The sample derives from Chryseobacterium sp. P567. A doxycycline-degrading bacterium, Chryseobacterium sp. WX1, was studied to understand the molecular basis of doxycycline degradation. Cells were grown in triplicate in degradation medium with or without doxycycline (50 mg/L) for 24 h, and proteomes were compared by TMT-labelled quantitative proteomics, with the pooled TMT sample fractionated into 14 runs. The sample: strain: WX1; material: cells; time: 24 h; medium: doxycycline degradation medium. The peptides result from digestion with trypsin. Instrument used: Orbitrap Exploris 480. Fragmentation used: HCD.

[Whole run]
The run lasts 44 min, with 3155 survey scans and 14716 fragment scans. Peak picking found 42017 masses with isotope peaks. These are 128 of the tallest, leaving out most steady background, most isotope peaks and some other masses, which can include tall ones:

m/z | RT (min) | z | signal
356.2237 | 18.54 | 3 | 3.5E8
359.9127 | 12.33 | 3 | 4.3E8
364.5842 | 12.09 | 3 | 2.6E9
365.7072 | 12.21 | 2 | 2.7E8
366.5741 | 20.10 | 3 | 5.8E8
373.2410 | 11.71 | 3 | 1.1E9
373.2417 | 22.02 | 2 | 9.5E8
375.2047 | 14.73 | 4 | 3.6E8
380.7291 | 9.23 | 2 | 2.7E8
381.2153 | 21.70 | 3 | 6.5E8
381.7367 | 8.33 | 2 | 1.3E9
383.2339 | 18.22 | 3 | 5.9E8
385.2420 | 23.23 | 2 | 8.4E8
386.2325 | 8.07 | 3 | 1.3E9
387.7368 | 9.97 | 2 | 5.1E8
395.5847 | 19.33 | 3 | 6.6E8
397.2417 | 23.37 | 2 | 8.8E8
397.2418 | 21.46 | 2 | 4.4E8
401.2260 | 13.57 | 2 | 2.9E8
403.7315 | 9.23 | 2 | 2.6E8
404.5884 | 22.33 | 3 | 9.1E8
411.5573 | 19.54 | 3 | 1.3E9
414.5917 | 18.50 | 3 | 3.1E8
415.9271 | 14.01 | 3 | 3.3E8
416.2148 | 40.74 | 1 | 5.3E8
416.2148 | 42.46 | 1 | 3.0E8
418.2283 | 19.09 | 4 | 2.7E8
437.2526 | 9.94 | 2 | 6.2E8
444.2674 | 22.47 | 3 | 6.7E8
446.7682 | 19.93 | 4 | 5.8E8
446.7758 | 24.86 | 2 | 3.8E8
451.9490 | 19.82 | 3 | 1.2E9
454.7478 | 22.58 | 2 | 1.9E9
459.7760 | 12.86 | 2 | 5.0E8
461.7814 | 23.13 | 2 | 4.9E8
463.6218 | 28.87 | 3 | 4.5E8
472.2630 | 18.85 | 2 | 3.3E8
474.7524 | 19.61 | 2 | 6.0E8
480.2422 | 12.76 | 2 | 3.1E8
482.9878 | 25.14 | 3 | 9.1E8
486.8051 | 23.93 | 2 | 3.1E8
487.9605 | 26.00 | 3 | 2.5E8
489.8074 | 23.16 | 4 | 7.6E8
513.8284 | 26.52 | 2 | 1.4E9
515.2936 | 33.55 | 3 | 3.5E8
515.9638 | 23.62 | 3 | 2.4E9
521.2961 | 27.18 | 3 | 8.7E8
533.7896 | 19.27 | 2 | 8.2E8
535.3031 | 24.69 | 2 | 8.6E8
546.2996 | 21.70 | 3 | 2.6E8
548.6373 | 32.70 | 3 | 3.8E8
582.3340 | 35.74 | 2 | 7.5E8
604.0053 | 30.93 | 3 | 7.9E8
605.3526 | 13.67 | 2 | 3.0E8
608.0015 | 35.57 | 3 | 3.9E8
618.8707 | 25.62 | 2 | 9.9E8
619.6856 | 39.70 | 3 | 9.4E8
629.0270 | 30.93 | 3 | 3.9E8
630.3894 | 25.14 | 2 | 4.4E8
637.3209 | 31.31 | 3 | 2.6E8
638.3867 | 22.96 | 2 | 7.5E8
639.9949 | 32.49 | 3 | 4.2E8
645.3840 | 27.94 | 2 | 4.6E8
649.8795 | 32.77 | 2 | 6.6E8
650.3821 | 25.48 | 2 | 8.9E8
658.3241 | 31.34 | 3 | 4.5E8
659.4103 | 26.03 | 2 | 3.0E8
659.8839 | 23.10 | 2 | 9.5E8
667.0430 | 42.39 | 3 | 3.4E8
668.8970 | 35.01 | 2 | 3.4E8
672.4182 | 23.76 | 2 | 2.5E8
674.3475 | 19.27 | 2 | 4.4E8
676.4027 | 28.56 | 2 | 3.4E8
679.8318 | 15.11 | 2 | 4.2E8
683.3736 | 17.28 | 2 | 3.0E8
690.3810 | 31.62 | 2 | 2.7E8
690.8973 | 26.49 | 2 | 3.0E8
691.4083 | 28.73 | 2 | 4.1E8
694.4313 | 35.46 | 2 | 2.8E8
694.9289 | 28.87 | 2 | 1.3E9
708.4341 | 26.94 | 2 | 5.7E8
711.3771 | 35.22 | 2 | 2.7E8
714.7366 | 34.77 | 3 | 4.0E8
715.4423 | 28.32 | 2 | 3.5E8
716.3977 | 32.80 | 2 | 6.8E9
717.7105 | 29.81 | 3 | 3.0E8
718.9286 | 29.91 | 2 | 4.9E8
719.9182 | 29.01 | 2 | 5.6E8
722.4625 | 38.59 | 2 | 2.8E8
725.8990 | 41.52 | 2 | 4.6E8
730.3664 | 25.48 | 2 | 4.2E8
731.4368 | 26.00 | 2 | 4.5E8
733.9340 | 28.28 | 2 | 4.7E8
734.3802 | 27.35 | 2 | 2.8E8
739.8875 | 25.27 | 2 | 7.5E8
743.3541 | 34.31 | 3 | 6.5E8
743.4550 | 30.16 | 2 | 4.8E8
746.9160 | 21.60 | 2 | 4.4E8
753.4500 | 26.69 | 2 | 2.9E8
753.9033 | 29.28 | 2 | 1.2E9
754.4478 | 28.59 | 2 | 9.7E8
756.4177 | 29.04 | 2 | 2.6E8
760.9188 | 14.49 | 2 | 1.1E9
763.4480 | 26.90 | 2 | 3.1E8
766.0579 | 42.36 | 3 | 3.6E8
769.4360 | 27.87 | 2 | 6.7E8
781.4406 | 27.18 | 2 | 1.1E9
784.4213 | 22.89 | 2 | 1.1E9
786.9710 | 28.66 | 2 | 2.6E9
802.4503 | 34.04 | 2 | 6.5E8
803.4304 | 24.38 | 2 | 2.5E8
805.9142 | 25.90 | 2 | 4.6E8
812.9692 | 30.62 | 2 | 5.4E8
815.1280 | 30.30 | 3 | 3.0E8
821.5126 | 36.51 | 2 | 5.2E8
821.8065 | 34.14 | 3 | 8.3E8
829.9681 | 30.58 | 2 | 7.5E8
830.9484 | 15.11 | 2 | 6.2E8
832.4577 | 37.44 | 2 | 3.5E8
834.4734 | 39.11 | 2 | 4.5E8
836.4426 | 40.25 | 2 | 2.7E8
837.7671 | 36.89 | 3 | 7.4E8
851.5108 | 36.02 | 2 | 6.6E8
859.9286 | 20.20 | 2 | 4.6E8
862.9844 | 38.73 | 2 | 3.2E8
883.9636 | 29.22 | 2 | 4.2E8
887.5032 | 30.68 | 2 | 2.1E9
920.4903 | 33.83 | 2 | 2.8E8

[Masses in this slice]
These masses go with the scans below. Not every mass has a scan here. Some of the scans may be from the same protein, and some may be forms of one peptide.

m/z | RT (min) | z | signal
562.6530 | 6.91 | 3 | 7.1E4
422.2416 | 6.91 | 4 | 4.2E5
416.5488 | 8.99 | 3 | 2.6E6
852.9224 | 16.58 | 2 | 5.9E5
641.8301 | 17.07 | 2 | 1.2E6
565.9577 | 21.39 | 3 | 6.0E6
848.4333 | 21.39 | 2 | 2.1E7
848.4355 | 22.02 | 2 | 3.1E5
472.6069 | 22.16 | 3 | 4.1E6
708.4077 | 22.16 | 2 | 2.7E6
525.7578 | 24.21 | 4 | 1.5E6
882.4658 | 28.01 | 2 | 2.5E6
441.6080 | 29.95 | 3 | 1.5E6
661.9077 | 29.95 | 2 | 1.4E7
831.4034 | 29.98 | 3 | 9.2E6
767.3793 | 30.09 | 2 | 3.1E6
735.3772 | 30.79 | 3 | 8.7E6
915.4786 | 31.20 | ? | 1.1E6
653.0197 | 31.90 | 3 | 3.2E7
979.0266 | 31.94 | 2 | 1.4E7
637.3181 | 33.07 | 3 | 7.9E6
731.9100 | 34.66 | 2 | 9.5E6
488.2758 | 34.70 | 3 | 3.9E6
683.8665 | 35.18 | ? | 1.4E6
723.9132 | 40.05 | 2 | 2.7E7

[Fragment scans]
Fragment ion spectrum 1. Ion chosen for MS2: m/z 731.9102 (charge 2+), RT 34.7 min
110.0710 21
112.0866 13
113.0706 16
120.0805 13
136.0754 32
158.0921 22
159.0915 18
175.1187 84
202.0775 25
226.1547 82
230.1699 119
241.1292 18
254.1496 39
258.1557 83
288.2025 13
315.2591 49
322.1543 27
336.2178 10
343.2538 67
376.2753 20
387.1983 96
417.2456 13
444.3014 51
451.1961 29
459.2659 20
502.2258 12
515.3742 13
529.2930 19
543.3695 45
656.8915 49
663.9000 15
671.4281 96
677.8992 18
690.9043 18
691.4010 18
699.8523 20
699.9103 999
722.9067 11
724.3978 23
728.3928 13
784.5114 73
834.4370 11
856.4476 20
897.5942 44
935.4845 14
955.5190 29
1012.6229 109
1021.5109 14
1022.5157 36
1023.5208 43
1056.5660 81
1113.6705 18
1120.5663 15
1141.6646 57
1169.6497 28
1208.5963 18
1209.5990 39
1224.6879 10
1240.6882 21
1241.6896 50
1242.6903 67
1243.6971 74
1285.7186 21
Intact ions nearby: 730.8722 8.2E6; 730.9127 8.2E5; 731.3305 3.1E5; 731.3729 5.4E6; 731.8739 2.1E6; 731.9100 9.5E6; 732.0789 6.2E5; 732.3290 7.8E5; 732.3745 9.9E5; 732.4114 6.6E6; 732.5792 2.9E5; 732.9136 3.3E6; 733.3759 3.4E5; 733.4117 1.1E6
Peak identities: y1 (175.1187) | y2 (322.1543) | y3 (451.1961) | y9 (1120.5663) | b1 (343.2538) | b2 (444.3014) | b3 (543.3695) | b4 (671.4281) | b5 (784.5114) | b6 (897.5942) | b7 (1012.6229) | b8 (1141.6646) | y1-NH3 (158.0921) | y2-CH4SO (258.1557) | y3-CH4SO (387.1983) | y4-CH4SO (502.2258) | y6-CH4SO (728.3928) | y7-CH4SO (856.4476) | y8-CH4SO (955.5190) | y9-CH4SO (1056.5660) | a1 (315.2591) | a3 (515.3742) | a8 (1113.6705) | precursor-CH4SO²⁺ (699.9103) | precursor-H2O²⁺ (722.9067) | imm. R-NH3 (112.0866) | intact tag (230.1699)
Top hit: [+229.1629]-LTVQLLDEM[+15.9949]R
Confidence: 99%
From: acetyl-CoA C-acyltransferase (AOB46_11045, A0A0N0ZWS6, Chryseobacterium indologenes)

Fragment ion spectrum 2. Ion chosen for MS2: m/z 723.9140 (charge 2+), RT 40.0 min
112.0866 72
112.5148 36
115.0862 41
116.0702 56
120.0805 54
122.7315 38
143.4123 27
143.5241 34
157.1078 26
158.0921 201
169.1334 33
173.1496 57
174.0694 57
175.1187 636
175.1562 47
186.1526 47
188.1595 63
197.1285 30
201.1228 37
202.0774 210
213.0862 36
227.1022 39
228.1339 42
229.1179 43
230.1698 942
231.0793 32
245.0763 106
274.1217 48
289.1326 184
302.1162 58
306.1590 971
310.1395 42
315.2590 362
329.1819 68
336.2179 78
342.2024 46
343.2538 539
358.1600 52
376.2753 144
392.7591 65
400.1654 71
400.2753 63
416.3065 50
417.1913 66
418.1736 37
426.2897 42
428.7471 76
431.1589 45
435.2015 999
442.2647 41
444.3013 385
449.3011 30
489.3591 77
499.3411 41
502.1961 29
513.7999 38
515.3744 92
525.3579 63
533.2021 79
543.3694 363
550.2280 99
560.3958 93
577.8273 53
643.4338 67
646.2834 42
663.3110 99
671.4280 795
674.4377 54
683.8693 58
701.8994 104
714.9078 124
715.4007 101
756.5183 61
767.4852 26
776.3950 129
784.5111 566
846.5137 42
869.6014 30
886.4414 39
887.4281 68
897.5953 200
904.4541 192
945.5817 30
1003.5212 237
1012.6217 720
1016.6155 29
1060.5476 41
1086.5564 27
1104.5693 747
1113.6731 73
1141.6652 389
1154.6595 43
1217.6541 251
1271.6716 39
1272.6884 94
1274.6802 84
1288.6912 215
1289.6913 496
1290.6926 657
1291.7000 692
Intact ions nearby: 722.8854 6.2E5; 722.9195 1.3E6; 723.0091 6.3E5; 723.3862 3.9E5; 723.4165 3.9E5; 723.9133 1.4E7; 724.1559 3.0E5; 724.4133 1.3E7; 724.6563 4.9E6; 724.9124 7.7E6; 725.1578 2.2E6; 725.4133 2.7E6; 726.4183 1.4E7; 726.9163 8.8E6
Relative to scan 1, this peptide measures about 15.99 Da lighter. Shared peaks include scan 1's b2, b3, b4, b5, b6, b7, b8 and y1. Moved by the same mass: that scan's y2 to 306.1590, y3 to 435.2015, y9 to 1104.5693.
Peak identities: y1 (175.1187) | y2 (306.1590) | y3 (435.2015) | y4 (550.2280) | y5 (663.3110) | y6 (776.3950) | y7 (904.4541) | y8 (1003.5212) | y9 (1104.5693) | b1 (343.2538) | b2 (444.3013) | b3 (543.3694) | b4 (671.4280) | b5 (784.5111) | b6 (897.5953) | b7 (1012.6217) | b8 (1141.6652) | y1-H2O (157.1078) | y1-NH3 (158.0921) | y2-NH3 (289.1326) | y3-H2O (417.1913) | y3-NH3 (418.1736) | y4-NH3 (533.2021) | y5-NH3 (646.2834) | y7-H2O (886.4414) | y7-NH3 (887.4281) | y9-H2O (1086.5564) | b2-H2O (426.2897) | b3-H2O (525.3579) | b5-NH3 (767.4852) | a1 (315.2590) | a2 (416.3065) | a3 (515.3744) | a4 (643.4338) | a5 (756.5183) | a6 (869.6014) | a8 (1113.6731) | precursor-H2O²⁺ (714.9078) | precursor-NH3²⁺ (715.4007) | int. TV (201.1228) | int. VQ (228.1339) | int. LD (229.1179) | int. DE (245.0763) | int. TVQ (329.1819) | int. LLD (342.2024) | int. LDE (358.1600) | int. TVQL (442.2647) | imm. R-NH3 (112.0866) | intact tag (230.1698)
Top hit: [+229.1629]-LTVQLLDEMR
Confidence: 99%
From: acetyl-CoA C-acyltransferase (AOB46_11045, A0A0N0ZWS6, Chryseobacterium indologenes)

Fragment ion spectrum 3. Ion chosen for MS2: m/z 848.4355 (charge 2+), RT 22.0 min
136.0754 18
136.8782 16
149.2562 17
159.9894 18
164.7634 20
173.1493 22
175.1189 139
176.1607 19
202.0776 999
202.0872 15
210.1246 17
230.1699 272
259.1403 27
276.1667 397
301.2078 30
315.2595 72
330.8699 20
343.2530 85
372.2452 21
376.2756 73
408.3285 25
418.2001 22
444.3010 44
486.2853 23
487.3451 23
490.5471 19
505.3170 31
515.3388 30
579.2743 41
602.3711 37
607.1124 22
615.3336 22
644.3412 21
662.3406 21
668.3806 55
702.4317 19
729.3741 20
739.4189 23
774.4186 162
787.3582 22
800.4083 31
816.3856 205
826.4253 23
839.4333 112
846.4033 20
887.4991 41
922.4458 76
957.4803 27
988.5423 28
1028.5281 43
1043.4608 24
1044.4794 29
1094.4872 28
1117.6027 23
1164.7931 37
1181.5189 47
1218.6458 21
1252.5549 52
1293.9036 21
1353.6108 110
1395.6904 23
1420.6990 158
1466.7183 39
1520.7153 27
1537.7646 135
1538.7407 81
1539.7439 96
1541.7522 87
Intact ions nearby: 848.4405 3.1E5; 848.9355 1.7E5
Peak identities: y1 (175.1189) | y2 (276.1667) | y5 (579.2743) | y8 (922.4458) | y10 (1094.4872) | y11 (1181.5189) | y12 (1252.5549) | y13 (1353.6108) | b1 (343.2530) | b2 (444.3010) | b3 (515.3388) | b4 (602.3711) | b6 (774.4186) | b7 (887.4991) | b8 (988.5423) | b9 (1117.6027) | b10 (1218.6458) | b12 (1420.6990) | y2-NH3 (259.1403) | a1 (315.2595) | a3 (487.3451) | precursor-H2O²⁺ (839.4333) | intact tag (230.1699)
Top hit: [+229.1629]-LTASGDITETSDTR
Confidence: 99%
From: Vgr family protein (EU348_04380, A0A411DJ85, Chryseobacterium indologenes)

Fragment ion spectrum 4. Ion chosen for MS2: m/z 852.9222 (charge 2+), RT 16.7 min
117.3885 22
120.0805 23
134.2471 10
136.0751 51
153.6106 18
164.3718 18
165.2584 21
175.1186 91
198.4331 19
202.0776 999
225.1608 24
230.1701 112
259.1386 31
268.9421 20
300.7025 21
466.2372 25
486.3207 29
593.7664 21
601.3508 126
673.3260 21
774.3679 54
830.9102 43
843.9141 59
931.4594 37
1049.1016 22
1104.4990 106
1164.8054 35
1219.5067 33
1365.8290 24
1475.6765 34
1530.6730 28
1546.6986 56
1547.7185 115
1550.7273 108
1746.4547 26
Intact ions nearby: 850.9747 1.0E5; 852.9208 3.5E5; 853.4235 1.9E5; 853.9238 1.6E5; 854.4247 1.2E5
Peak identities: y1 (175.1186) | y5 (673.3260) | y6 (774.3679) | y9 (1104.4990) | y10 (1219.5067) | b2 (486.3207) | b3 (601.3508) | b6 (931.4594) | b6²⁺ (466.2372) | y2-NH3 (259.1386) | precursor-H2O²⁺ (843.9141) | imm. F (120.0805) | imm. Y (136.0751) | intact tag (230.1701)
Top hit: K[+229.1629]QDSNETSYFTR
Confidence: 65%
Runners-up: [+229.1629]-KQDSNETSYFTR (prob. 15%)
From: Vgr family protein (EU348_04380, A0A411DJ85, Chryseobacterium indologenes), if the peptide is right

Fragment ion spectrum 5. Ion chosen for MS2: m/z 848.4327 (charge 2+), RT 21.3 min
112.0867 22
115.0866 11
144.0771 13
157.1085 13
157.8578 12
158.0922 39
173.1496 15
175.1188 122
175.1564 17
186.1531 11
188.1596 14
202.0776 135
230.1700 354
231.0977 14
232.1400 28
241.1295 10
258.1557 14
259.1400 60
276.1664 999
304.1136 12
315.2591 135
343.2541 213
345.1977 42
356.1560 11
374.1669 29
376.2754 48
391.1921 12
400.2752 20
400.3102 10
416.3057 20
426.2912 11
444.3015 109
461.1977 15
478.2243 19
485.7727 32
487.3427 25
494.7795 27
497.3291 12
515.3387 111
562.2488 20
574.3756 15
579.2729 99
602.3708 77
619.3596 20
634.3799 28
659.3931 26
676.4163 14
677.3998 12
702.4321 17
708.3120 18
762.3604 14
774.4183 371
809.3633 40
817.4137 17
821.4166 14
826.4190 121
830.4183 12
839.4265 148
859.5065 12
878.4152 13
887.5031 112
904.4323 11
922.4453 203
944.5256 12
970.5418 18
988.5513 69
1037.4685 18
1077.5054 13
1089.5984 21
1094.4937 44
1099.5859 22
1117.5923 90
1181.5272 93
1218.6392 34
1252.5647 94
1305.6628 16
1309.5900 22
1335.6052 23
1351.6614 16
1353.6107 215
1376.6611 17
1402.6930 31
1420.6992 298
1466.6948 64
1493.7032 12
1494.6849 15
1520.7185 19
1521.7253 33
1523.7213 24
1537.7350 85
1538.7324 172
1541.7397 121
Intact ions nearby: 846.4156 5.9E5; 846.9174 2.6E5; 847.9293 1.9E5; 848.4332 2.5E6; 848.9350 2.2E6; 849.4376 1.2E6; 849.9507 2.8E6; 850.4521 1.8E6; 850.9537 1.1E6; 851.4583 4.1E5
The same precursor as scan 3. The peaks in common include scan 3's y1, y2, y5, y8, y10, y11, y12 and y13.
Peak identities: y1 (175.1188) | y2 (276.1664) | y3 (391.1921) | y4 (478.2243) | y5 (579.2729) | y6 (708.3120) | y7 (809.3633) | y8 (922.4453) | y9 (1037.4685) | y10 (1094.4937) | y11 (1181.5272) | y12 (1252.5647) | y13 (1353.6107) | b1 (343.2541) | b2 (444.3015) | b3 (515.3387) | b4 (602.3708) | b5 (659.3931) | b6 (774.4183) | b7 (887.5031) | b8 (988.5513) | b9 (1117.5923) | b10 (1218.6392) | b11 (1305.6628) | b12 (1420.6992) | y1-H2O (157.1085) | y1-NH3 (158.0922) | y2-H2O (258.1557) | y2-NH3 (259.1400) | y3-NH3 (374.1669) | y4-NH3 (461.1977) | y5-NH3 (562.2488) | y8-H2O (904.4323) | y13-H2O (1335.6052) | b2-H2O (426.2912) | b3-H2O (497.3291) | b8-H2O (970.5418) | b9-H2O (1099.5859) | b12-H2O (1402.6930) | a1 (315.2591) | a2 (416.3057) | a3 (487.3427) | a4 (574.3756) | a7 (859.5065) | a9 (1089.5984) | precursor-H2O²⁺ (839.4265) | int. TE (231.0977) | int. TSD (304.1136) | imm. R-NH3 (112.0867) | intact tag (230.1700)
Top hit: [+229.1629]-LTASGDITETSDTR
Confidence: 99%
From: Vgr family protein (EU348_04380, A0A411DJ85, Chryseobacterium indologenes)

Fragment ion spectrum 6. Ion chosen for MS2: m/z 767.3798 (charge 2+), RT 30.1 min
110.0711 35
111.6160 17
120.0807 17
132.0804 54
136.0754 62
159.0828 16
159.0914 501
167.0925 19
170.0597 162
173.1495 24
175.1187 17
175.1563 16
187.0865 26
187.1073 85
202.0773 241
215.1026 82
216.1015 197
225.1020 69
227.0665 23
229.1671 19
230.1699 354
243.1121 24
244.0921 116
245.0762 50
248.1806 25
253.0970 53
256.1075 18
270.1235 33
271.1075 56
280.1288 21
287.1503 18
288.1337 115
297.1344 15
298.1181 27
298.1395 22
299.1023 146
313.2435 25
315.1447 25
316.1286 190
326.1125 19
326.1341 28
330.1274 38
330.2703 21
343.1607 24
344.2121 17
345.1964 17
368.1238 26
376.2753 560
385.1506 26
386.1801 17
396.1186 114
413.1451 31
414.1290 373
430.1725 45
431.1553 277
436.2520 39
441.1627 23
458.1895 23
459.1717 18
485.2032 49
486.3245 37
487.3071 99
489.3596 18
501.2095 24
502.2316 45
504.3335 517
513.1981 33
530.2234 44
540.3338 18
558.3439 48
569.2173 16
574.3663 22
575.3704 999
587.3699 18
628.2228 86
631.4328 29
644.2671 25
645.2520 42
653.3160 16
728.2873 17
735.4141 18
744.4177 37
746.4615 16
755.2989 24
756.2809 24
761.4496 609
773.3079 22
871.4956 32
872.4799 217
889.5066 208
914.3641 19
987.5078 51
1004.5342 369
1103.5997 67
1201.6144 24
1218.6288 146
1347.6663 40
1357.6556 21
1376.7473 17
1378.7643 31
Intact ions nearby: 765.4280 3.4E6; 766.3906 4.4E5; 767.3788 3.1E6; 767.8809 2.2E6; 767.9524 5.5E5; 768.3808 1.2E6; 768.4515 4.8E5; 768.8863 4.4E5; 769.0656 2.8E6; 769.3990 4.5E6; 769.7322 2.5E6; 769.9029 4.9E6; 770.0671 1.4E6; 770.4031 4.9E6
Peak identities: y1 (376.2753) | y2 (504.3335) | y3 (575.3704) | y4 (761.4496) | y5 (889.5066) | y6 (1004.5342) | y7 (1103.5997) | y8 (1218.6288) | y9 (1347.6663) | b2 (316.1286) | b3 (431.1553) | b4 (530.2234) | b5 (645.2520) | b6 (773.3079) | y2-H2O (486.3245) | y2-NH3 (487.3071) | y3-NH3 (558.3439) | y4-NH3 (744.4177) | y5-NH3 (872.4799) | y6-NH3 (987.5078) | b2-H2O (298.1181) | b3-H2O (413.1451) | b6-H2O (755.2989) | b6-NH3 (756.2809) | a2 (288.1337) | a4 (502.2316) | int. DV-CO (187.1073) | int. DV (215.1026) | int. ED-H2O (227.0665) | int. DQ (244.0921) | int. ED (245.0762) | int. QW-CO (287.1503) | int. QW (315.1447) | int. DVD (330.1274) | int. VDQ (343.1607) | int. QWA (386.1801) | int. DQW (430.1725) | int. DVDQ (458.1895) | int. EDVD (459.1717) | int. DQWA (501.2095) | imm. W (159.0914) | intact tag (230.1699)
Top hit: WEDVDQWAQK[+229.1629]
Confidence: 99%
From: Hydroxymethylglutaryl-CoA lyase (EU348_18680, A0A411DRU3, Chryseobacterium indologenes)

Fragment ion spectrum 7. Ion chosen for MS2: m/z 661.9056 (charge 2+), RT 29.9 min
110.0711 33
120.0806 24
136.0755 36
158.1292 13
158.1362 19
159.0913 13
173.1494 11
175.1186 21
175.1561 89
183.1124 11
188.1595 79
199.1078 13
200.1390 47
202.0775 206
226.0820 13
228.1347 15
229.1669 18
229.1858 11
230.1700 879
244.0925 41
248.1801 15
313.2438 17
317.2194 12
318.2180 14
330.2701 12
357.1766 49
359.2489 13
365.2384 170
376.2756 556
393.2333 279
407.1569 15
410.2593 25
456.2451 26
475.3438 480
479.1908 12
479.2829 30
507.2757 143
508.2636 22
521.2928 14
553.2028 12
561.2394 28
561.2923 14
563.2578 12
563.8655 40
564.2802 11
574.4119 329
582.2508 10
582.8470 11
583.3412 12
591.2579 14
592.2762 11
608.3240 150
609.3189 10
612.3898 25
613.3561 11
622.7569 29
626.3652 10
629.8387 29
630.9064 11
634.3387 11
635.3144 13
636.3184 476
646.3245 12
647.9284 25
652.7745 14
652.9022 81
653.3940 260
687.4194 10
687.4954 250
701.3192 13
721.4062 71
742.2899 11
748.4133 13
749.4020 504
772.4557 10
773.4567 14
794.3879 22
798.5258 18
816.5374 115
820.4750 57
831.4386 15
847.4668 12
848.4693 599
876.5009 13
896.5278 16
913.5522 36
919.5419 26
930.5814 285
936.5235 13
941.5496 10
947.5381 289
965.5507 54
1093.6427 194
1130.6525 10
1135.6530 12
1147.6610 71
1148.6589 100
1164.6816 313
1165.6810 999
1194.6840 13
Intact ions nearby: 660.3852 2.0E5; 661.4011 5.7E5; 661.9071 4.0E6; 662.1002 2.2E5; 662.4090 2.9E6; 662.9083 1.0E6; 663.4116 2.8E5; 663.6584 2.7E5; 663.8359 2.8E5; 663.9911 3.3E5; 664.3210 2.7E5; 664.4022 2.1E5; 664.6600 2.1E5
Peak identities: y1 (376.2756) | y2 (475.3438) | y3 (574.4119) | y4 (687.4954) | y5 (816.5374) | y6 (930.5814) | b1 (393.2333) | b2 (507.2757) | b3 (636.3184) | b4 (749.4020) | b5 (848.4693) | b6 (947.5381) | y1-NH3 (359.2489) | y5-H2O (798.5258) | y6-NH3 (913.5522) | b5-NH3 (831.4386) | a1 (365.2384) | a2 (479.2829) | a3 (608.3240) | a4 (721.4062) | a5 (820.4750) | a6 (919.5419) | precursor-H2O²⁺ (652.9022) | precursor-NH3²⁺ (653.3940) | int. NE-H2O (226.0820) | int. NE (244.0925) | int. NEL (357.1766) | int. NELV (456.2451) | imm. Y (136.0755) | intact tag (230.1700)
Top hit: [+229.1629]-YNELVVK[+229.1629]
Confidence: 99%
From: Proline--tRNA ligase (proS, A0A1Z3VYB5, Chryseobacterium indologenes)

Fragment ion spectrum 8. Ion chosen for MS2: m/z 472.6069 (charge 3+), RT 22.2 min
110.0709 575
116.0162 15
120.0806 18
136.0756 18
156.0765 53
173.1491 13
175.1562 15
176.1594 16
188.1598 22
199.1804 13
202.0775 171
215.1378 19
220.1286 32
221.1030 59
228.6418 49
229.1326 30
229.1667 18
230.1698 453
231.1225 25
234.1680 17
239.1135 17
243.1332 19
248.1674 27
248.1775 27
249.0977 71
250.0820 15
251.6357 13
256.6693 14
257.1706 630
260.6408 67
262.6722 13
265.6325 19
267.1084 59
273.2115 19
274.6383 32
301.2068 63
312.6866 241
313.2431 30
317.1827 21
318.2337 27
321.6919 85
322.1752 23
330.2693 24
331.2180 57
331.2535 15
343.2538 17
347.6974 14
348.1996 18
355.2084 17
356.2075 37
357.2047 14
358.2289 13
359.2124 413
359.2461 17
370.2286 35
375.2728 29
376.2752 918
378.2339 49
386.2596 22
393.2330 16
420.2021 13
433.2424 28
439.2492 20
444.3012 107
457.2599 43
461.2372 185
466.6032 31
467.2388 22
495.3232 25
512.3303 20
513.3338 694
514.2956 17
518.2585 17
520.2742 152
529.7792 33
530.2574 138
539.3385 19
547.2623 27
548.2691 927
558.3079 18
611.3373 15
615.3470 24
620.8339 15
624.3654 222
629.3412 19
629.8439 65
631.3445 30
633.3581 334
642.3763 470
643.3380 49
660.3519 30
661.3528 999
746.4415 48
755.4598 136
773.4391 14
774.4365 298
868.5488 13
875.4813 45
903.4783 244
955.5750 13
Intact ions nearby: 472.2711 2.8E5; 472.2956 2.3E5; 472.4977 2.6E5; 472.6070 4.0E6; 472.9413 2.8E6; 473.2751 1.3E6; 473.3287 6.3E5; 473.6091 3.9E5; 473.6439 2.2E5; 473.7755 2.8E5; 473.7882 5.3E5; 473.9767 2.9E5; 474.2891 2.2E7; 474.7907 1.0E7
Peak identities: y1 (376.2752) | y2 (513.3338) | y2²⁺ (257.1706) | y3 (642.3763) | y3²⁺ (321.6919) | y4 (755.4598) | y4²⁺ (378.2339) | y5 (868.5488) | y6 (955.5750) | y7²⁺ (558.3079) | b1 (301.2068) | b2 (461.2372) | b3 (548.2691) | b4 (661.3528) | b5 (774.4365) | b6 (903.4783) | y1-NH3 (359.2461) | y2-H2O (495.3232) | y3-H2O (624.3654) | y3-H2O²⁺ (312.6866) | b3-H2O (530.2574) | b4-H2O (643.3380) | a1 (273.2115) | a2 (433.2424) | a3 (520.2742) | a4 (633.3581) | a5 (746.4415) | a6 (875.4813) | precursor-H2O³⁺ (466.6032) | int. IE-CO (215.1378) | int. EH-CO (239.1135) | int. IE (243.1332) | int. EH-H2O (249.0977) | int. EH (267.1084) | imm. H (110.0709) | intact tag (230.1698)
Top hit: [+229.1629]-AC[+57.0215]SLIEHK[+229.1629]
Confidence: 99%
From: Large ribosomal subunit protein bL17 (rplQ, A0A0N0ZUD8, Chryseobacterium indologenes)

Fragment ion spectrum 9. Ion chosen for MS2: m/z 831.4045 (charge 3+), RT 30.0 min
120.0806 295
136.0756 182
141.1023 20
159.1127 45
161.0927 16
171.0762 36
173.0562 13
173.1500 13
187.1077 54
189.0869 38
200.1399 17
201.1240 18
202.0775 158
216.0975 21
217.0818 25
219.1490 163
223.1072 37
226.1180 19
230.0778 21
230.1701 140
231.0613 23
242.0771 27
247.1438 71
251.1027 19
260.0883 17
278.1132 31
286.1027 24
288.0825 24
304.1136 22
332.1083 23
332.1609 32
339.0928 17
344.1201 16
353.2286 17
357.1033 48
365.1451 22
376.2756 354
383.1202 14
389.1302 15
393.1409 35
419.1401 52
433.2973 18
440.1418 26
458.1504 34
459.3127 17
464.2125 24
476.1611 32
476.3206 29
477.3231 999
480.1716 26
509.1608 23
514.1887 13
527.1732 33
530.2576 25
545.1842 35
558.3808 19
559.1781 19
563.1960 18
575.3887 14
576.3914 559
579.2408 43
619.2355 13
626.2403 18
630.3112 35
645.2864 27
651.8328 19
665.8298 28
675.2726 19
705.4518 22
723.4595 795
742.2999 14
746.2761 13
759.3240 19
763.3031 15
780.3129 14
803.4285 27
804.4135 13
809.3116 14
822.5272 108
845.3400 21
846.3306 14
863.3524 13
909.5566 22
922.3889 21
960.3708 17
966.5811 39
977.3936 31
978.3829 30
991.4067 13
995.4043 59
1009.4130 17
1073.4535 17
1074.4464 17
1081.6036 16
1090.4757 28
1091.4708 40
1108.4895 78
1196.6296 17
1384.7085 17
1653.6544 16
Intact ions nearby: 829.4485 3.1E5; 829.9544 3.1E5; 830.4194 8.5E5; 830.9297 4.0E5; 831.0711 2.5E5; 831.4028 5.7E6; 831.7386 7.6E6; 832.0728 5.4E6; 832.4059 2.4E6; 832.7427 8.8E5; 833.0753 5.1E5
Peak identities: y1 (376.2756) | y2 (477.3231) | y3 (576.3914) | y4 (723.4595) | y5 (822.5272) | y6 (909.5566) | y7 (966.5811) | y8 (1081.6036) | y9 (1196.6296) | y11 (1384.7085) | b2 (187.1077) | b4 (464.2125) | b5 (579.2408) | b8 (780.3129) | b10 (995.4043) | b11 (1108.4895) | y2-H2O (459.3127) | y3-H2O (558.3808) | y4-H2O (705.4518) | y4-H2O²⁺ (353.2286) | b3-H2O (332.1609) | b6-NH3 (619.2355) | b7-H2O (675.2726) | b9-H2O (863.3524) | b10-H2O (977.3936) | b10-NH3 (978.3829) | b11-H2O (1090.4757) | b11-NH3 (1091.4708) | b17-NH3 (1653.6544) | a2 (159.1127) | int. ST-CO (161.0927) | int. ST-H2O (171.0762) | int. DG (173.0562) | int. ST (189.0869) | int. IS (201.1240) | int. TN (216.0975) | int. TD (217.0818) | int. VF-CO (219.1490) | int. SY-CO (223.1072) | int. ND (230.0778) | int. DD (231.0613) | int. DGS-H2O (242.0771) | int. VF (247.1438) | int. SY (251.1027) | int. DGS (260.0883) | int. YN (278.1132) | int. STD-H2O (286.1027) | int. DDG (288.0825) | int. STD (304.1136) | int. TDD (332.1083) | int. NDGG (344.1201) | int. SYN (365.1451) | int. TDDG (389.1302) | int. YND (393.1409) | int. STDD (419.1401) | int. SYND (480.1716) | imm. F (120.0806) | imm. Y (136.0756) | intact tag (230.1701)
Top hit: VSYNDGGSTNISTDDGSVFVTK[+229.1629]
Confidence: 99%
From: Lipoprotein (EU348_17475, A0A411DR75, Chryseobacterium indologenes)

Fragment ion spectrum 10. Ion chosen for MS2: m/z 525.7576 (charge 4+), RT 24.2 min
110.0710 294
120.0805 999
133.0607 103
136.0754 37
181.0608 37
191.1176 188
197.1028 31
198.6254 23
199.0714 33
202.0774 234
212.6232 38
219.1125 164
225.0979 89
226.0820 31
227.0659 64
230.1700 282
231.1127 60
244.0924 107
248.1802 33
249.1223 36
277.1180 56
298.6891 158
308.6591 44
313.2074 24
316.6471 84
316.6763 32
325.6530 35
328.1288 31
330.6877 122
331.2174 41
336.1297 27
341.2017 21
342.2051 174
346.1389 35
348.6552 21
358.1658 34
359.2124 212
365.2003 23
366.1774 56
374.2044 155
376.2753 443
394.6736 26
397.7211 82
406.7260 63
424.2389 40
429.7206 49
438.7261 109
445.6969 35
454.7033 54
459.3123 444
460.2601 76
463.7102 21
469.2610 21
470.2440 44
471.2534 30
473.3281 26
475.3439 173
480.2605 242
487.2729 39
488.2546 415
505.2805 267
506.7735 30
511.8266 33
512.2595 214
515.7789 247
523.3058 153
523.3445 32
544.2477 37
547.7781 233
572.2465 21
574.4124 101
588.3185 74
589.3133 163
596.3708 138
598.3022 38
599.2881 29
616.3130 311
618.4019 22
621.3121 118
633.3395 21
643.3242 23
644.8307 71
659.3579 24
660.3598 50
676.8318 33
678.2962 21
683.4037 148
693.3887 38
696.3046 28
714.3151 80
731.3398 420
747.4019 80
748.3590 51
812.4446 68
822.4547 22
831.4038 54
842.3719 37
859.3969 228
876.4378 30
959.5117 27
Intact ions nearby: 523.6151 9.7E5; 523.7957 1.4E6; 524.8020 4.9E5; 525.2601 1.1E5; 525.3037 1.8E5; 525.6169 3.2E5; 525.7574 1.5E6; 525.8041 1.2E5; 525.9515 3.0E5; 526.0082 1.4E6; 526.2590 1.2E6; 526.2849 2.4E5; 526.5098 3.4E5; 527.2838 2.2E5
Peak identities: y1 (376.2753) | y2 (523.3058) | y3²⁺ (330.6877) | y4 (747.4019) | y4²⁺ (374.2044) | y5 (876.4378) | y5²⁺ (438.7261) | y6²⁺ (512.2595) | y7²⁺ (547.7781) | y8²⁺ (621.3121) | b1 (359.2124) | b2 (488.2546) | b3 (616.3130) | b4 (731.3398) | b5 (859.3969) | y2-CH4SO (459.3123) | y3-CH4SO (596.3708) | y3-CH4SO²⁺ (298.6891) | y4-CH4SO (683.4037) | y4-CH4SO²⁺ (342.2051) | y4-H2O²⁺ (365.2003) | y5-CH4SO (812.4446) | y5-CH4SO²⁺ (406.7260) | y5-H2O²⁺ (429.7206) | y6-CH4SO (959.5117) | y6-CH4SO²⁺ (480.2605) | y7-CH4SO²⁺ (515.7789) | y8-CH4SO²⁺ (589.3133) | y9-NH3²⁺ (676.8318) | b2-H2O (470.2440) | b3-H2O (598.3022) | b3-NH3 (599.2881) | b4-NH3 (714.3151) | b5-NH3 (842.3719) | a1 (331.2174) | a2 (460.2601) | a3 (588.3185) | a5 (831.4038) | int. FA-CO (191.1176) | int. SH-CO (197.1028) | int. FA (219.1125) | int. SH (225.0979) | int. QD (244.0924) | int. FE-CO (249.1223) | int. FE (277.1180) | imm. H (110.0710) | imm. F (120.0805) | intact tag (230.1700)
Top hit: [+229.1629]-EEQDQFAFESHM[+15.9949]K[+229.1629]
Confidence: 99%
From: acetyl-CoA C-acyltransferase (AOB46_11045, A0A0N0ZWS6, Chryseobacterium indologenes)

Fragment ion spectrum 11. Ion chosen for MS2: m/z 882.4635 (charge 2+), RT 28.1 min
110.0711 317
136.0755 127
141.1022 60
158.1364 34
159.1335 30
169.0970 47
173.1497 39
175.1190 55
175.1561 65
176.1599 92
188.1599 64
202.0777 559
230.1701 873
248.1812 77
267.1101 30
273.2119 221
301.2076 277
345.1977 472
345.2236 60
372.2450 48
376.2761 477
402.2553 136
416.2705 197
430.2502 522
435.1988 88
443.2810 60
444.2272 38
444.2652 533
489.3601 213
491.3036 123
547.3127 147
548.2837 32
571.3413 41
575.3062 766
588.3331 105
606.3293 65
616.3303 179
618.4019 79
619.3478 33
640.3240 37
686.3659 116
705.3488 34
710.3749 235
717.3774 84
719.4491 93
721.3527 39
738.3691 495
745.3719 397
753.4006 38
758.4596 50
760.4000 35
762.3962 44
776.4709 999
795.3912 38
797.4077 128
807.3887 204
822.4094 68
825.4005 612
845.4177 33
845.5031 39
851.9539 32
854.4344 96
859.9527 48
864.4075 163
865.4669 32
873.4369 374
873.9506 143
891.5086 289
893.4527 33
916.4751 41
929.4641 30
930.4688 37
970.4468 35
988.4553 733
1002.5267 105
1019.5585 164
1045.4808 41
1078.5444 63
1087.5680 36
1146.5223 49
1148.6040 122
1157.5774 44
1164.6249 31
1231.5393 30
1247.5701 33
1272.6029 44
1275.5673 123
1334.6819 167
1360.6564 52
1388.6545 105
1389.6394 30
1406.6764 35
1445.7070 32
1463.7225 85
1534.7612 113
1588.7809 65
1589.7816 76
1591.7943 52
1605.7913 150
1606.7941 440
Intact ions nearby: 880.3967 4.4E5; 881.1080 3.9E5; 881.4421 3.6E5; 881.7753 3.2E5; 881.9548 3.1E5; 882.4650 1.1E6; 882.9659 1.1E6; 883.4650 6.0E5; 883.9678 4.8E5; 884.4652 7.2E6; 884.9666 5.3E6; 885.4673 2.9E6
Peak identities: y1 (376.2761) | y2 (489.3601) | y3 (618.4019) | y4 (719.4491) | y5 (776.4709) | y7 (1019.5585) | y8 (1148.6040) | y9 (1334.6819) | y10 (1463.7225) | b1 (301.2076) | b2 (430.2502) | b3 (616.3303) | b4 (745.3719) | b5 (873.4369) | b6 (988.4553) | b7 (1045.4808) | b8 (1146.5223) | b9 (1275.5673) | b10 (1388.6545) | y5-H2O (758.4596) | y7-NH3 (1002.5267) | y10-H2O (1445.7070) | b6-H2O (970.4468) | a1 (273.2119) | a2 (402.2553) | a3 (588.3331) | a4 (717.3774) | a9 (1247.5701) | a10 (1360.6564) | precursor-NH3²⁺ (873.9506) | intact tag (230.1701)
Top hit: [+229.1629]-AEWEQN[+0.9840]GTELK[+229.1629]
Confidence: 99%
From: tRNA pseudouridine synthase A (truA, A0AAD1DW18, Chryseobacterium indologenes)

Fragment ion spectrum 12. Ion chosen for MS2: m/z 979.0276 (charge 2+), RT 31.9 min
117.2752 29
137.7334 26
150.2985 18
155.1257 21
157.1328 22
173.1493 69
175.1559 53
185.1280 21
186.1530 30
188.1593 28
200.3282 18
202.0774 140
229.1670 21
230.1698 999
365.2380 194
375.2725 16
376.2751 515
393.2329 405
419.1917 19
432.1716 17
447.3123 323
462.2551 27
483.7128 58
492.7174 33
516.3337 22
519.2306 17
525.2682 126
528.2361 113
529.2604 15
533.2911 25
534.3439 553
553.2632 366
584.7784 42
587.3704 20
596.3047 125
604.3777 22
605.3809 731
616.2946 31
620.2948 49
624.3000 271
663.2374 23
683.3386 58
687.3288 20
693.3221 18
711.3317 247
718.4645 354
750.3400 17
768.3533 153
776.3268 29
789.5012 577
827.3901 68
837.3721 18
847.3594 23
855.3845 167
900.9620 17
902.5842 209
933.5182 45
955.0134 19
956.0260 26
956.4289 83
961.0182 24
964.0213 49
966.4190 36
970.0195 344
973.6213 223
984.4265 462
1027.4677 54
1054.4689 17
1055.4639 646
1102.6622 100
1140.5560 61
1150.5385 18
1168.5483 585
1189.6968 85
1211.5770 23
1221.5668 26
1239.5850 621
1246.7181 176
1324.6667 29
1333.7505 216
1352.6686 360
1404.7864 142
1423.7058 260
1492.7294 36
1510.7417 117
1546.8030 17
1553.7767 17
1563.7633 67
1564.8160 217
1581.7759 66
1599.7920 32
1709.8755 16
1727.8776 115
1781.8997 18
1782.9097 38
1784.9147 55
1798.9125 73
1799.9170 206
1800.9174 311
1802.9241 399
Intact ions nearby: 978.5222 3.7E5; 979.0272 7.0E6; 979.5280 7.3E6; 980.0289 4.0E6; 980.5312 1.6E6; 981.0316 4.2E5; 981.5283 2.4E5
Peak identities: y1 (376.2751) | y2 (447.3123) | y3 (534.3439) | y4 (605.3809) | y5 (718.4645) | y6 (789.5012) | y7 (902.5842) | y8 (973.6213) | y9 (1102.6622) | y10 (1189.6968) | y11 (1246.7181) | y12 (1333.7505) | y13 (1404.7864) | y14 (1564.8160) | b1 (393.2329) | b2 (553.2632) | b3 (624.3000) | b4 (711.3317) | b5 (768.3533) | b6 (855.3845) | b7 (984.4265) | b8 (1055.4639) | b9 (1168.5483) | b10 (1239.5850) | b11 (1352.6686) | b12 (1423.7058) | b13 (1510.7417) | b14 (1581.7759) | y3-H2O (516.3337) | y4-H2O (587.3704) | y14-H2O (1546.8030) | b4-H2O (693.3221) | b5-H2O (750.3400) | b6-H2O (837.3721) | b7-H2O (966.4190) | b9-H2O (1150.5385) | b10-H2O (1221.5668) | b13-H2O (1492.7294) | b14-H2O (1563.7633) | a1 (365.2380) | a2 (525.2682) | a3 (596.3047) | a4 (683.3386) | a6 (827.3901) | a7 (956.4289) | a8 (1027.4677) | a9 (1140.5560) | a11 (1324.6667) | a14 (1553.7767) | precursor-H2O²⁺ (970.0195) | int. AI-CO (157.1328) | int. AI (185.1280) | intact tag (230.1698)
Top hit: [+229.1629]-YC[+57.0215]ASGSEAIAIASAK[+229.1629]
Confidence: 99%
From: acetyl-CoA C-acyltransferase (AOB46_11045, A0A0N0ZWS6, Chryseobacterium indologenes)

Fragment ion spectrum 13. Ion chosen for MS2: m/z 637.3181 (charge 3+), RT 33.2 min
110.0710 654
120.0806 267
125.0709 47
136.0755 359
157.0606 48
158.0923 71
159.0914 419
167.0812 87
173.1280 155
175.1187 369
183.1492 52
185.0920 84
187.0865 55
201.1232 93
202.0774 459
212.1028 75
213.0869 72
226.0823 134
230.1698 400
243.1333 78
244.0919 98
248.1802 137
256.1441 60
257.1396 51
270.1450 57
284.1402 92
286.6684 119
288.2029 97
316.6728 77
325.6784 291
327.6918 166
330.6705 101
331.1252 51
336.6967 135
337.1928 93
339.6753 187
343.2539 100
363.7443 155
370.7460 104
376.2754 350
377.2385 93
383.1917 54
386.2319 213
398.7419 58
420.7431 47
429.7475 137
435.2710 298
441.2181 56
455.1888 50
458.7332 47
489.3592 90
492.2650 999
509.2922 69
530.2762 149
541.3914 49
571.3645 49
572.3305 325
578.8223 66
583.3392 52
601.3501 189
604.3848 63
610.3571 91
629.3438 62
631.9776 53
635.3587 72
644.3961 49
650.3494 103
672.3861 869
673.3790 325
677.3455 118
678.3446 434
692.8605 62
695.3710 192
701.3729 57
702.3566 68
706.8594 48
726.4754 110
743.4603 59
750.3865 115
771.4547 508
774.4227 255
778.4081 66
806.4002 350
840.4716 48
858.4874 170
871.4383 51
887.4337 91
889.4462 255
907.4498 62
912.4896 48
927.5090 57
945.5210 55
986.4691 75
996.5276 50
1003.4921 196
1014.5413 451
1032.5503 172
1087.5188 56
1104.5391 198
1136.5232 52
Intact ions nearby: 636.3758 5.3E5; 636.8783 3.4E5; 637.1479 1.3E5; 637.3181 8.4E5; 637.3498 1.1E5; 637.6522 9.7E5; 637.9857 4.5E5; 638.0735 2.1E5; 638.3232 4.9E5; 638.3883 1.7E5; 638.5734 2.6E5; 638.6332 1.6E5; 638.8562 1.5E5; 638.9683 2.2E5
Peak identities: y1 (175.1187) | y2 (288.2029) | y3 (435.2710) | y4 (572.3305) | y4²⁺ (286.6684) | y5 (673.3790) | y5²⁺ (337.1928) | y6 (774.4227) | y7 (889.4462) | y8 (1003.4921) | y9 (1104.5391) | b1 (377.2385) | b2 (492.2650) | b3 (678.3446) | b4 (806.4002) | b5 (907.4498) | b7 (1136.5232) | y1-NH3 (158.0923) | y7-H2O (871.4383) | y8-NH3 (986.4691) | y9-NH3 (1087.5188) | a3 (650.3494) | a4 (778.4081) | int. TND (331.1252) | int. DTTH (455.1888) | imm. H (110.0710) | imm. F (120.0806) | imm. W (159.0914) | intact tag (230.1698)
Top hit: [+229.1629]-FDWQTNDTTHFIR
Confidence: 99%
From: Vgr family protein (EU348_04380, A0A411DJ85, Chryseobacterium indologenes)

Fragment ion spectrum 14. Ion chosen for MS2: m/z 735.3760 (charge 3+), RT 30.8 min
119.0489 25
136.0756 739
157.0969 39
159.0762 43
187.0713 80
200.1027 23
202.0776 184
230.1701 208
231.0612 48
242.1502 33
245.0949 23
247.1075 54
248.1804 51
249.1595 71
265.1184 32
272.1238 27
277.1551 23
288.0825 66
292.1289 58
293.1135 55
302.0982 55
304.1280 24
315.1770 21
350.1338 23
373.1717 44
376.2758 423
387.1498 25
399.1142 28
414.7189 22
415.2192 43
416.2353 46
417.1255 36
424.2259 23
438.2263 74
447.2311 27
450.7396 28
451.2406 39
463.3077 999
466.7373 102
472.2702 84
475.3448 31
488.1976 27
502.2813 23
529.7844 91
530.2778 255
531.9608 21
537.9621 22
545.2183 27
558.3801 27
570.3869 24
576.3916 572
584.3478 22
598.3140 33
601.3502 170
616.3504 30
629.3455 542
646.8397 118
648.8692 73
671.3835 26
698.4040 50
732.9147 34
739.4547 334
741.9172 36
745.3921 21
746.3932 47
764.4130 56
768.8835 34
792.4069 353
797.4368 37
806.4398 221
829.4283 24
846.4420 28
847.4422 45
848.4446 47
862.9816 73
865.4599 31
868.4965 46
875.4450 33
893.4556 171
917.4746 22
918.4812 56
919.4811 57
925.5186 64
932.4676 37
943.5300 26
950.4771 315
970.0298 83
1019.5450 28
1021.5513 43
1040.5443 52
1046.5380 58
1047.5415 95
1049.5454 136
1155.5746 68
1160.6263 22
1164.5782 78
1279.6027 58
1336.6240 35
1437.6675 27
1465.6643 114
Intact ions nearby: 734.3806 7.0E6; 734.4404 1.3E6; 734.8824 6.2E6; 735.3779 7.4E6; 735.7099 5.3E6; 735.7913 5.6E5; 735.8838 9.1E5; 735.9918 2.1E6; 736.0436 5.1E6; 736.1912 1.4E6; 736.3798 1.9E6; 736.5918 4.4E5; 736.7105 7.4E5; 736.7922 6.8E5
Peak identities: y1 (376.2758) | y2 (463.3077) | y3 (576.3916) | y4 (739.4547) | y5 (868.4965) | y6 (925.5186) | y7 (1040.5443) | y8 (1155.5746) | b2 (416.2353) | b3 (530.2778) | b4 (629.3455) | b5 (792.4069) | b6 (893.4556) | b7 (950.4771) | b8 (1049.5454) | b9 (1164.5782) | b10 (1279.6027) | b11 (1336.6240) | b12 (1465.6643) | y3-H2O (558.3801) | b6-H2O (875.4450) | b7-H2O (932.4676) | a3 (502.2813) | a4 (601.3502) | a5 (764.4130) | a6 (865.4599) | a8 (1021.5513) | a12 (1437.6675) | int. GV (157.0969) | int. TG (159.0762) | int. GE (187.0713) | int. DD (231.0612) | int. YT-H2O (247.1075) | int. YL-CO (249.1595) | int. YT (265.1184) | int. GVD (272.1238) | int. YL (277.1551) | int. DDG (288.0825) | int. EY (293.1135) | int. DGE (302.0982) | int. GEY (350.1338) | int. TGVD (373.1717) | int. GVDD (387.1498) | int. DDGE (417.1255) | imm. Y (136.0756) | intact tag (230.1701)
Top hit: [+229.1629]-GENVYTGVDDGEYLSK[+229.1629]
Confidence: 99%
From: a variant or close relative of Fumarate hydratase class I (AOB46_09875, A0A0N0ZW58, Chryseobacterium indologenes)

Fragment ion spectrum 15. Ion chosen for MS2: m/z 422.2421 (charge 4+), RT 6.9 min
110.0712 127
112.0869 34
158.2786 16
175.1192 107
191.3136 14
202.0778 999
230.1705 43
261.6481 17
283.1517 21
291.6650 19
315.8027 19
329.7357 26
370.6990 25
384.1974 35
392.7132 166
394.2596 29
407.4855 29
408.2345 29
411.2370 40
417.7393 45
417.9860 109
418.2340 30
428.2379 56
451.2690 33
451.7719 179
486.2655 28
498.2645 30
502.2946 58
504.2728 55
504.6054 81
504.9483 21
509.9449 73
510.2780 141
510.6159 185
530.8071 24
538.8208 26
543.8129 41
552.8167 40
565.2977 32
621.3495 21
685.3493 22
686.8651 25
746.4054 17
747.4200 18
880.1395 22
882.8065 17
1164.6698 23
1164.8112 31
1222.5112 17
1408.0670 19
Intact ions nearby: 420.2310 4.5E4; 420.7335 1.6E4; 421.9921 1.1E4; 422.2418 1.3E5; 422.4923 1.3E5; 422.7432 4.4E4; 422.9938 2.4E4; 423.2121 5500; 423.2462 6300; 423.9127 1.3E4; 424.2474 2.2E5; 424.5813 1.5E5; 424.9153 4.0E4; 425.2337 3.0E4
Peak identities: y1 (175.1192) | y4²⁺ (291.6650) | y6²⁺ (392.7132) | b2²⁺ (329.7357) | b3²⁺ (394.2596) | b4²⁺ (451.7719) | b5²⁺ (502.2946) | b6²⁺ (552.8167) | b7²⁺ (621.3495) | y3-NH3 (428.2379) | y4-NH3 (565.2977) | y4-NH3²⁺ (283.1517) | y6-NH3²⁺ (384.1974) | b6-H2O²⁺ (543.8129) | b9-H2O²⁺ (747.4200) | precursor-H2O⁴⁺ (417.7393) | precursor-NH3⁴⁺ (417.9860) | imm. H (110.0712) | imm. R-NH3 (112.0869) | intact tag (230.1705) | precursor-NH3⁴⁺+i (418.2340)
Top hit: [+229.1629]-AK[+229.1629]EDTTHNRR
Confidence: 99%
From: Large ribosomal subunit protein bL17 (rplQ, A0A0N0ZUD8, Chryseobacterium indologenes)

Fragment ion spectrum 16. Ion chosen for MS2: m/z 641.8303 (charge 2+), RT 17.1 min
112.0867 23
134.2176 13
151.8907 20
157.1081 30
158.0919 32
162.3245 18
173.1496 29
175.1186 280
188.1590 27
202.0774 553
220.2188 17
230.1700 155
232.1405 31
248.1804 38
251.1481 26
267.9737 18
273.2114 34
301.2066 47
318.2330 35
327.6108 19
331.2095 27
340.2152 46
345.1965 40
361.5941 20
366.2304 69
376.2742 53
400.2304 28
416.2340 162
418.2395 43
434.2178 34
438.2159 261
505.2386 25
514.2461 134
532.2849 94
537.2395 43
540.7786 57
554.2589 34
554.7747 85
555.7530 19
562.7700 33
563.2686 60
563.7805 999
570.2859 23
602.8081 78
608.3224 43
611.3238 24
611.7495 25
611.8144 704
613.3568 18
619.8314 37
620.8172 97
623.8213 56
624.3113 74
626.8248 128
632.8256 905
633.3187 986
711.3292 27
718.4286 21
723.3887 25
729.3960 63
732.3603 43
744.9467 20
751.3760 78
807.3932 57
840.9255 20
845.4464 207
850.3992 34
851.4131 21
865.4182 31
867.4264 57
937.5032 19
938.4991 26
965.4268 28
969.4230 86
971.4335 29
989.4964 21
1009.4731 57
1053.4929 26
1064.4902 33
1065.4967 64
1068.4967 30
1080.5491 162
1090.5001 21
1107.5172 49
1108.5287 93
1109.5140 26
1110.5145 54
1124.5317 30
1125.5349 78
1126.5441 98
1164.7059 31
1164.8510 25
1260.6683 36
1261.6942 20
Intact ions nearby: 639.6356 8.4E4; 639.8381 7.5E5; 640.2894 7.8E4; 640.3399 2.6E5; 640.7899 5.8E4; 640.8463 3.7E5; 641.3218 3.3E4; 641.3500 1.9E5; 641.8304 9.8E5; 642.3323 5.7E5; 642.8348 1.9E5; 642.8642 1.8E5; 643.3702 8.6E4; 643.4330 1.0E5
Peak identities: y1 (175.1186) | y3 (331.2095) | y4 (418.2395) | y5 (532.2849) | y7 (732.3603) | y8 (845.4464) | b1 (301.2066) | b2 (438.2159) | b5 (751.3760) | b6 (865.4182) | b8 (1009.4731) | b9 (1108.5287) | y1-H2O (157.1081) | y1-NH3 (158.0919) | y4-H2O (400.2304) | y9-NH3 (965.4268) | a1 (273.2114) | a9 (1080.5491) | precursor-H2O²⁺ (632.8256) | precursor-NH3²⁺ (633.3187) | imm. R-NH3 (112.0867) | intact tag (230.1700)
Top hit: [+229.1629]-ADLAENSGVR + a sodium ion in place of a proton (+21.982 Da) (site open)
Confidence: 90%
From: Proline--tRNA ligase (proS, A0A1Z3VYB5, Chryseobacterium indologenes)

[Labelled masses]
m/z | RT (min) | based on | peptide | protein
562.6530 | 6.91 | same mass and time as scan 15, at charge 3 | [+229.1629]-AK[+229.1629]EDTTHNRR | rplQ
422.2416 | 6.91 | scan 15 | [+229.1629]-AK[+229.1629]EDTTHNRR | rplQ
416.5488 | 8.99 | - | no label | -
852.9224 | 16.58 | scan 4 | K[+229.1629]QDSNETSYFTR (uncertain) | Vgr family protein (A0A411DJ85), if the peptide is right
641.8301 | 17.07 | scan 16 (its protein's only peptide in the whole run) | [+229.1629]-ADLAENSGVR with a sodium ion in place of a proton (+21.982 Da); the site is not settled | proS (rests on one peptide)
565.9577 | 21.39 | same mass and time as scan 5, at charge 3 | [+229.1629]-LTASGDITETSDTR | Vgr family protein (A0A411DJ85)
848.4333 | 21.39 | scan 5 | [+229.1629]-LTASGDITETSDTR | Vgr family protein (A0A411DJ85)
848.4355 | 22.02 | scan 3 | [+229.1629]-LTASGDITETSDTR | Vgr family protein (A0A411DJ85)
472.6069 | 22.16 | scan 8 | [+229.1629]-AC[+57.0215]SLIEHK[+229.1629] | rplQ
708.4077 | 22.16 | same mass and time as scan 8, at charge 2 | [+229.1629]-AC[+57.0215]SLIEHK[+229.1629] | rplQ
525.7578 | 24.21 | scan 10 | [+229.1629]-EEQDQFAFESHM[+15.9949]K[+229.1629] | acetyl-CoA C-acyltransferase (A0A0N0ZWS6)
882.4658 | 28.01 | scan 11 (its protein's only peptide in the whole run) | [+229.1629]-AEWEQN[+0.9840]GTELK[+229.1629] | truA (rests on one peptide)
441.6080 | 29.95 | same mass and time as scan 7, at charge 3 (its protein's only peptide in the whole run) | [+229.1629]-YNELVVK[+229.1629] | proS (rests on one peptide)
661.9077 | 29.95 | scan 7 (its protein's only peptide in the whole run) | [+229.1629]-YNELVVK[+229.1629] | proS (rests on one peptide)
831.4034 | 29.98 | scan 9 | VSYNDGGSTNISTDDGSVFVTK[+229.1629] | Lipoprotein (A0A411DR75)
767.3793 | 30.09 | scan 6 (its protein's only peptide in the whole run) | WEDVDQWAQK[+229.1629] | Hydroxymethylglutaryl-CoA lyase (A0A411DRU3) (rests on one peptide)
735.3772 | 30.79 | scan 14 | [+229.1629]-GENVYTGVDDGEYLSK[+229.1629] | a variant or close relative of Fumarate hydratase class I (A0A0N0ZW58)
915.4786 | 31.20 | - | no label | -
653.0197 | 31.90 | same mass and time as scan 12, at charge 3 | [+229.1629]-YC[+57.0215]ASGSEAIAIASAK[+229.1629] | acetyl-CoA C-acyltransferase (A0A0N0ZWS6)
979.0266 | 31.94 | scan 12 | [+229.1629]-YC[+57.0215]ASGSEAIAIASAK[+229.1629] | acetyl-CoA C-acyltransferase (A0A0N0ZWS6)
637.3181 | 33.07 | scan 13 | [+229.1629]-FDWQTNDTTHFIR | Vgr family protein (A0A411DJ85)
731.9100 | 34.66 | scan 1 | [+229.1629]-LTVQLLDEM[+15.9949]R | acetyl-CoA C-acyltransferase (A0A0N0ZWS6)
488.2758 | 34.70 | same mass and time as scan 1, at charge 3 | [+229.1629]-LTVQLLDEM[+15.9949]R | acetyl-CoA C-acyltransferase (A0A0N0ZWS6)
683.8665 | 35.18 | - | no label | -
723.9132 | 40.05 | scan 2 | [+229.1629]-LTVQLLDEMR | acetyl-CoA C-acyltransferase (A0A0N0ZWS6)

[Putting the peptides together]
- Scans 1, 2, 10 and 12: 3 peptides of acetyl-CoA C-acyltransferase (AOB46_11045, A0A0N0ZWS6, Chryseobacterium indologenes). These scans cover residues 90-104, 164-176 and 357-366 of its 392 residues.
- Scans 3, 5 and 13: 2 peptides of Vgr family protein (EU348_04380, A0A411DJ85, Chryseobacterium indologenes). These scans cover residues 419-431 and 580-593 of its 643 residues. Scan 4 may belong here too.
- Scans 7 and 16: 2 peptides of Proline--tRNA ligase (proS, A0A1Z3VYB5, Chryseobacterium indologenes). These scans cover residues 15-31 of its 491 residues.
- Scans 8 and 15: 2 peptides of Large ribosomal subunit protein bL17 (rplQ, A0A0N0ZUD8, Chryseobacterium indologenes). These scans cover residues 25-32 and 55-64 of its 175 residues.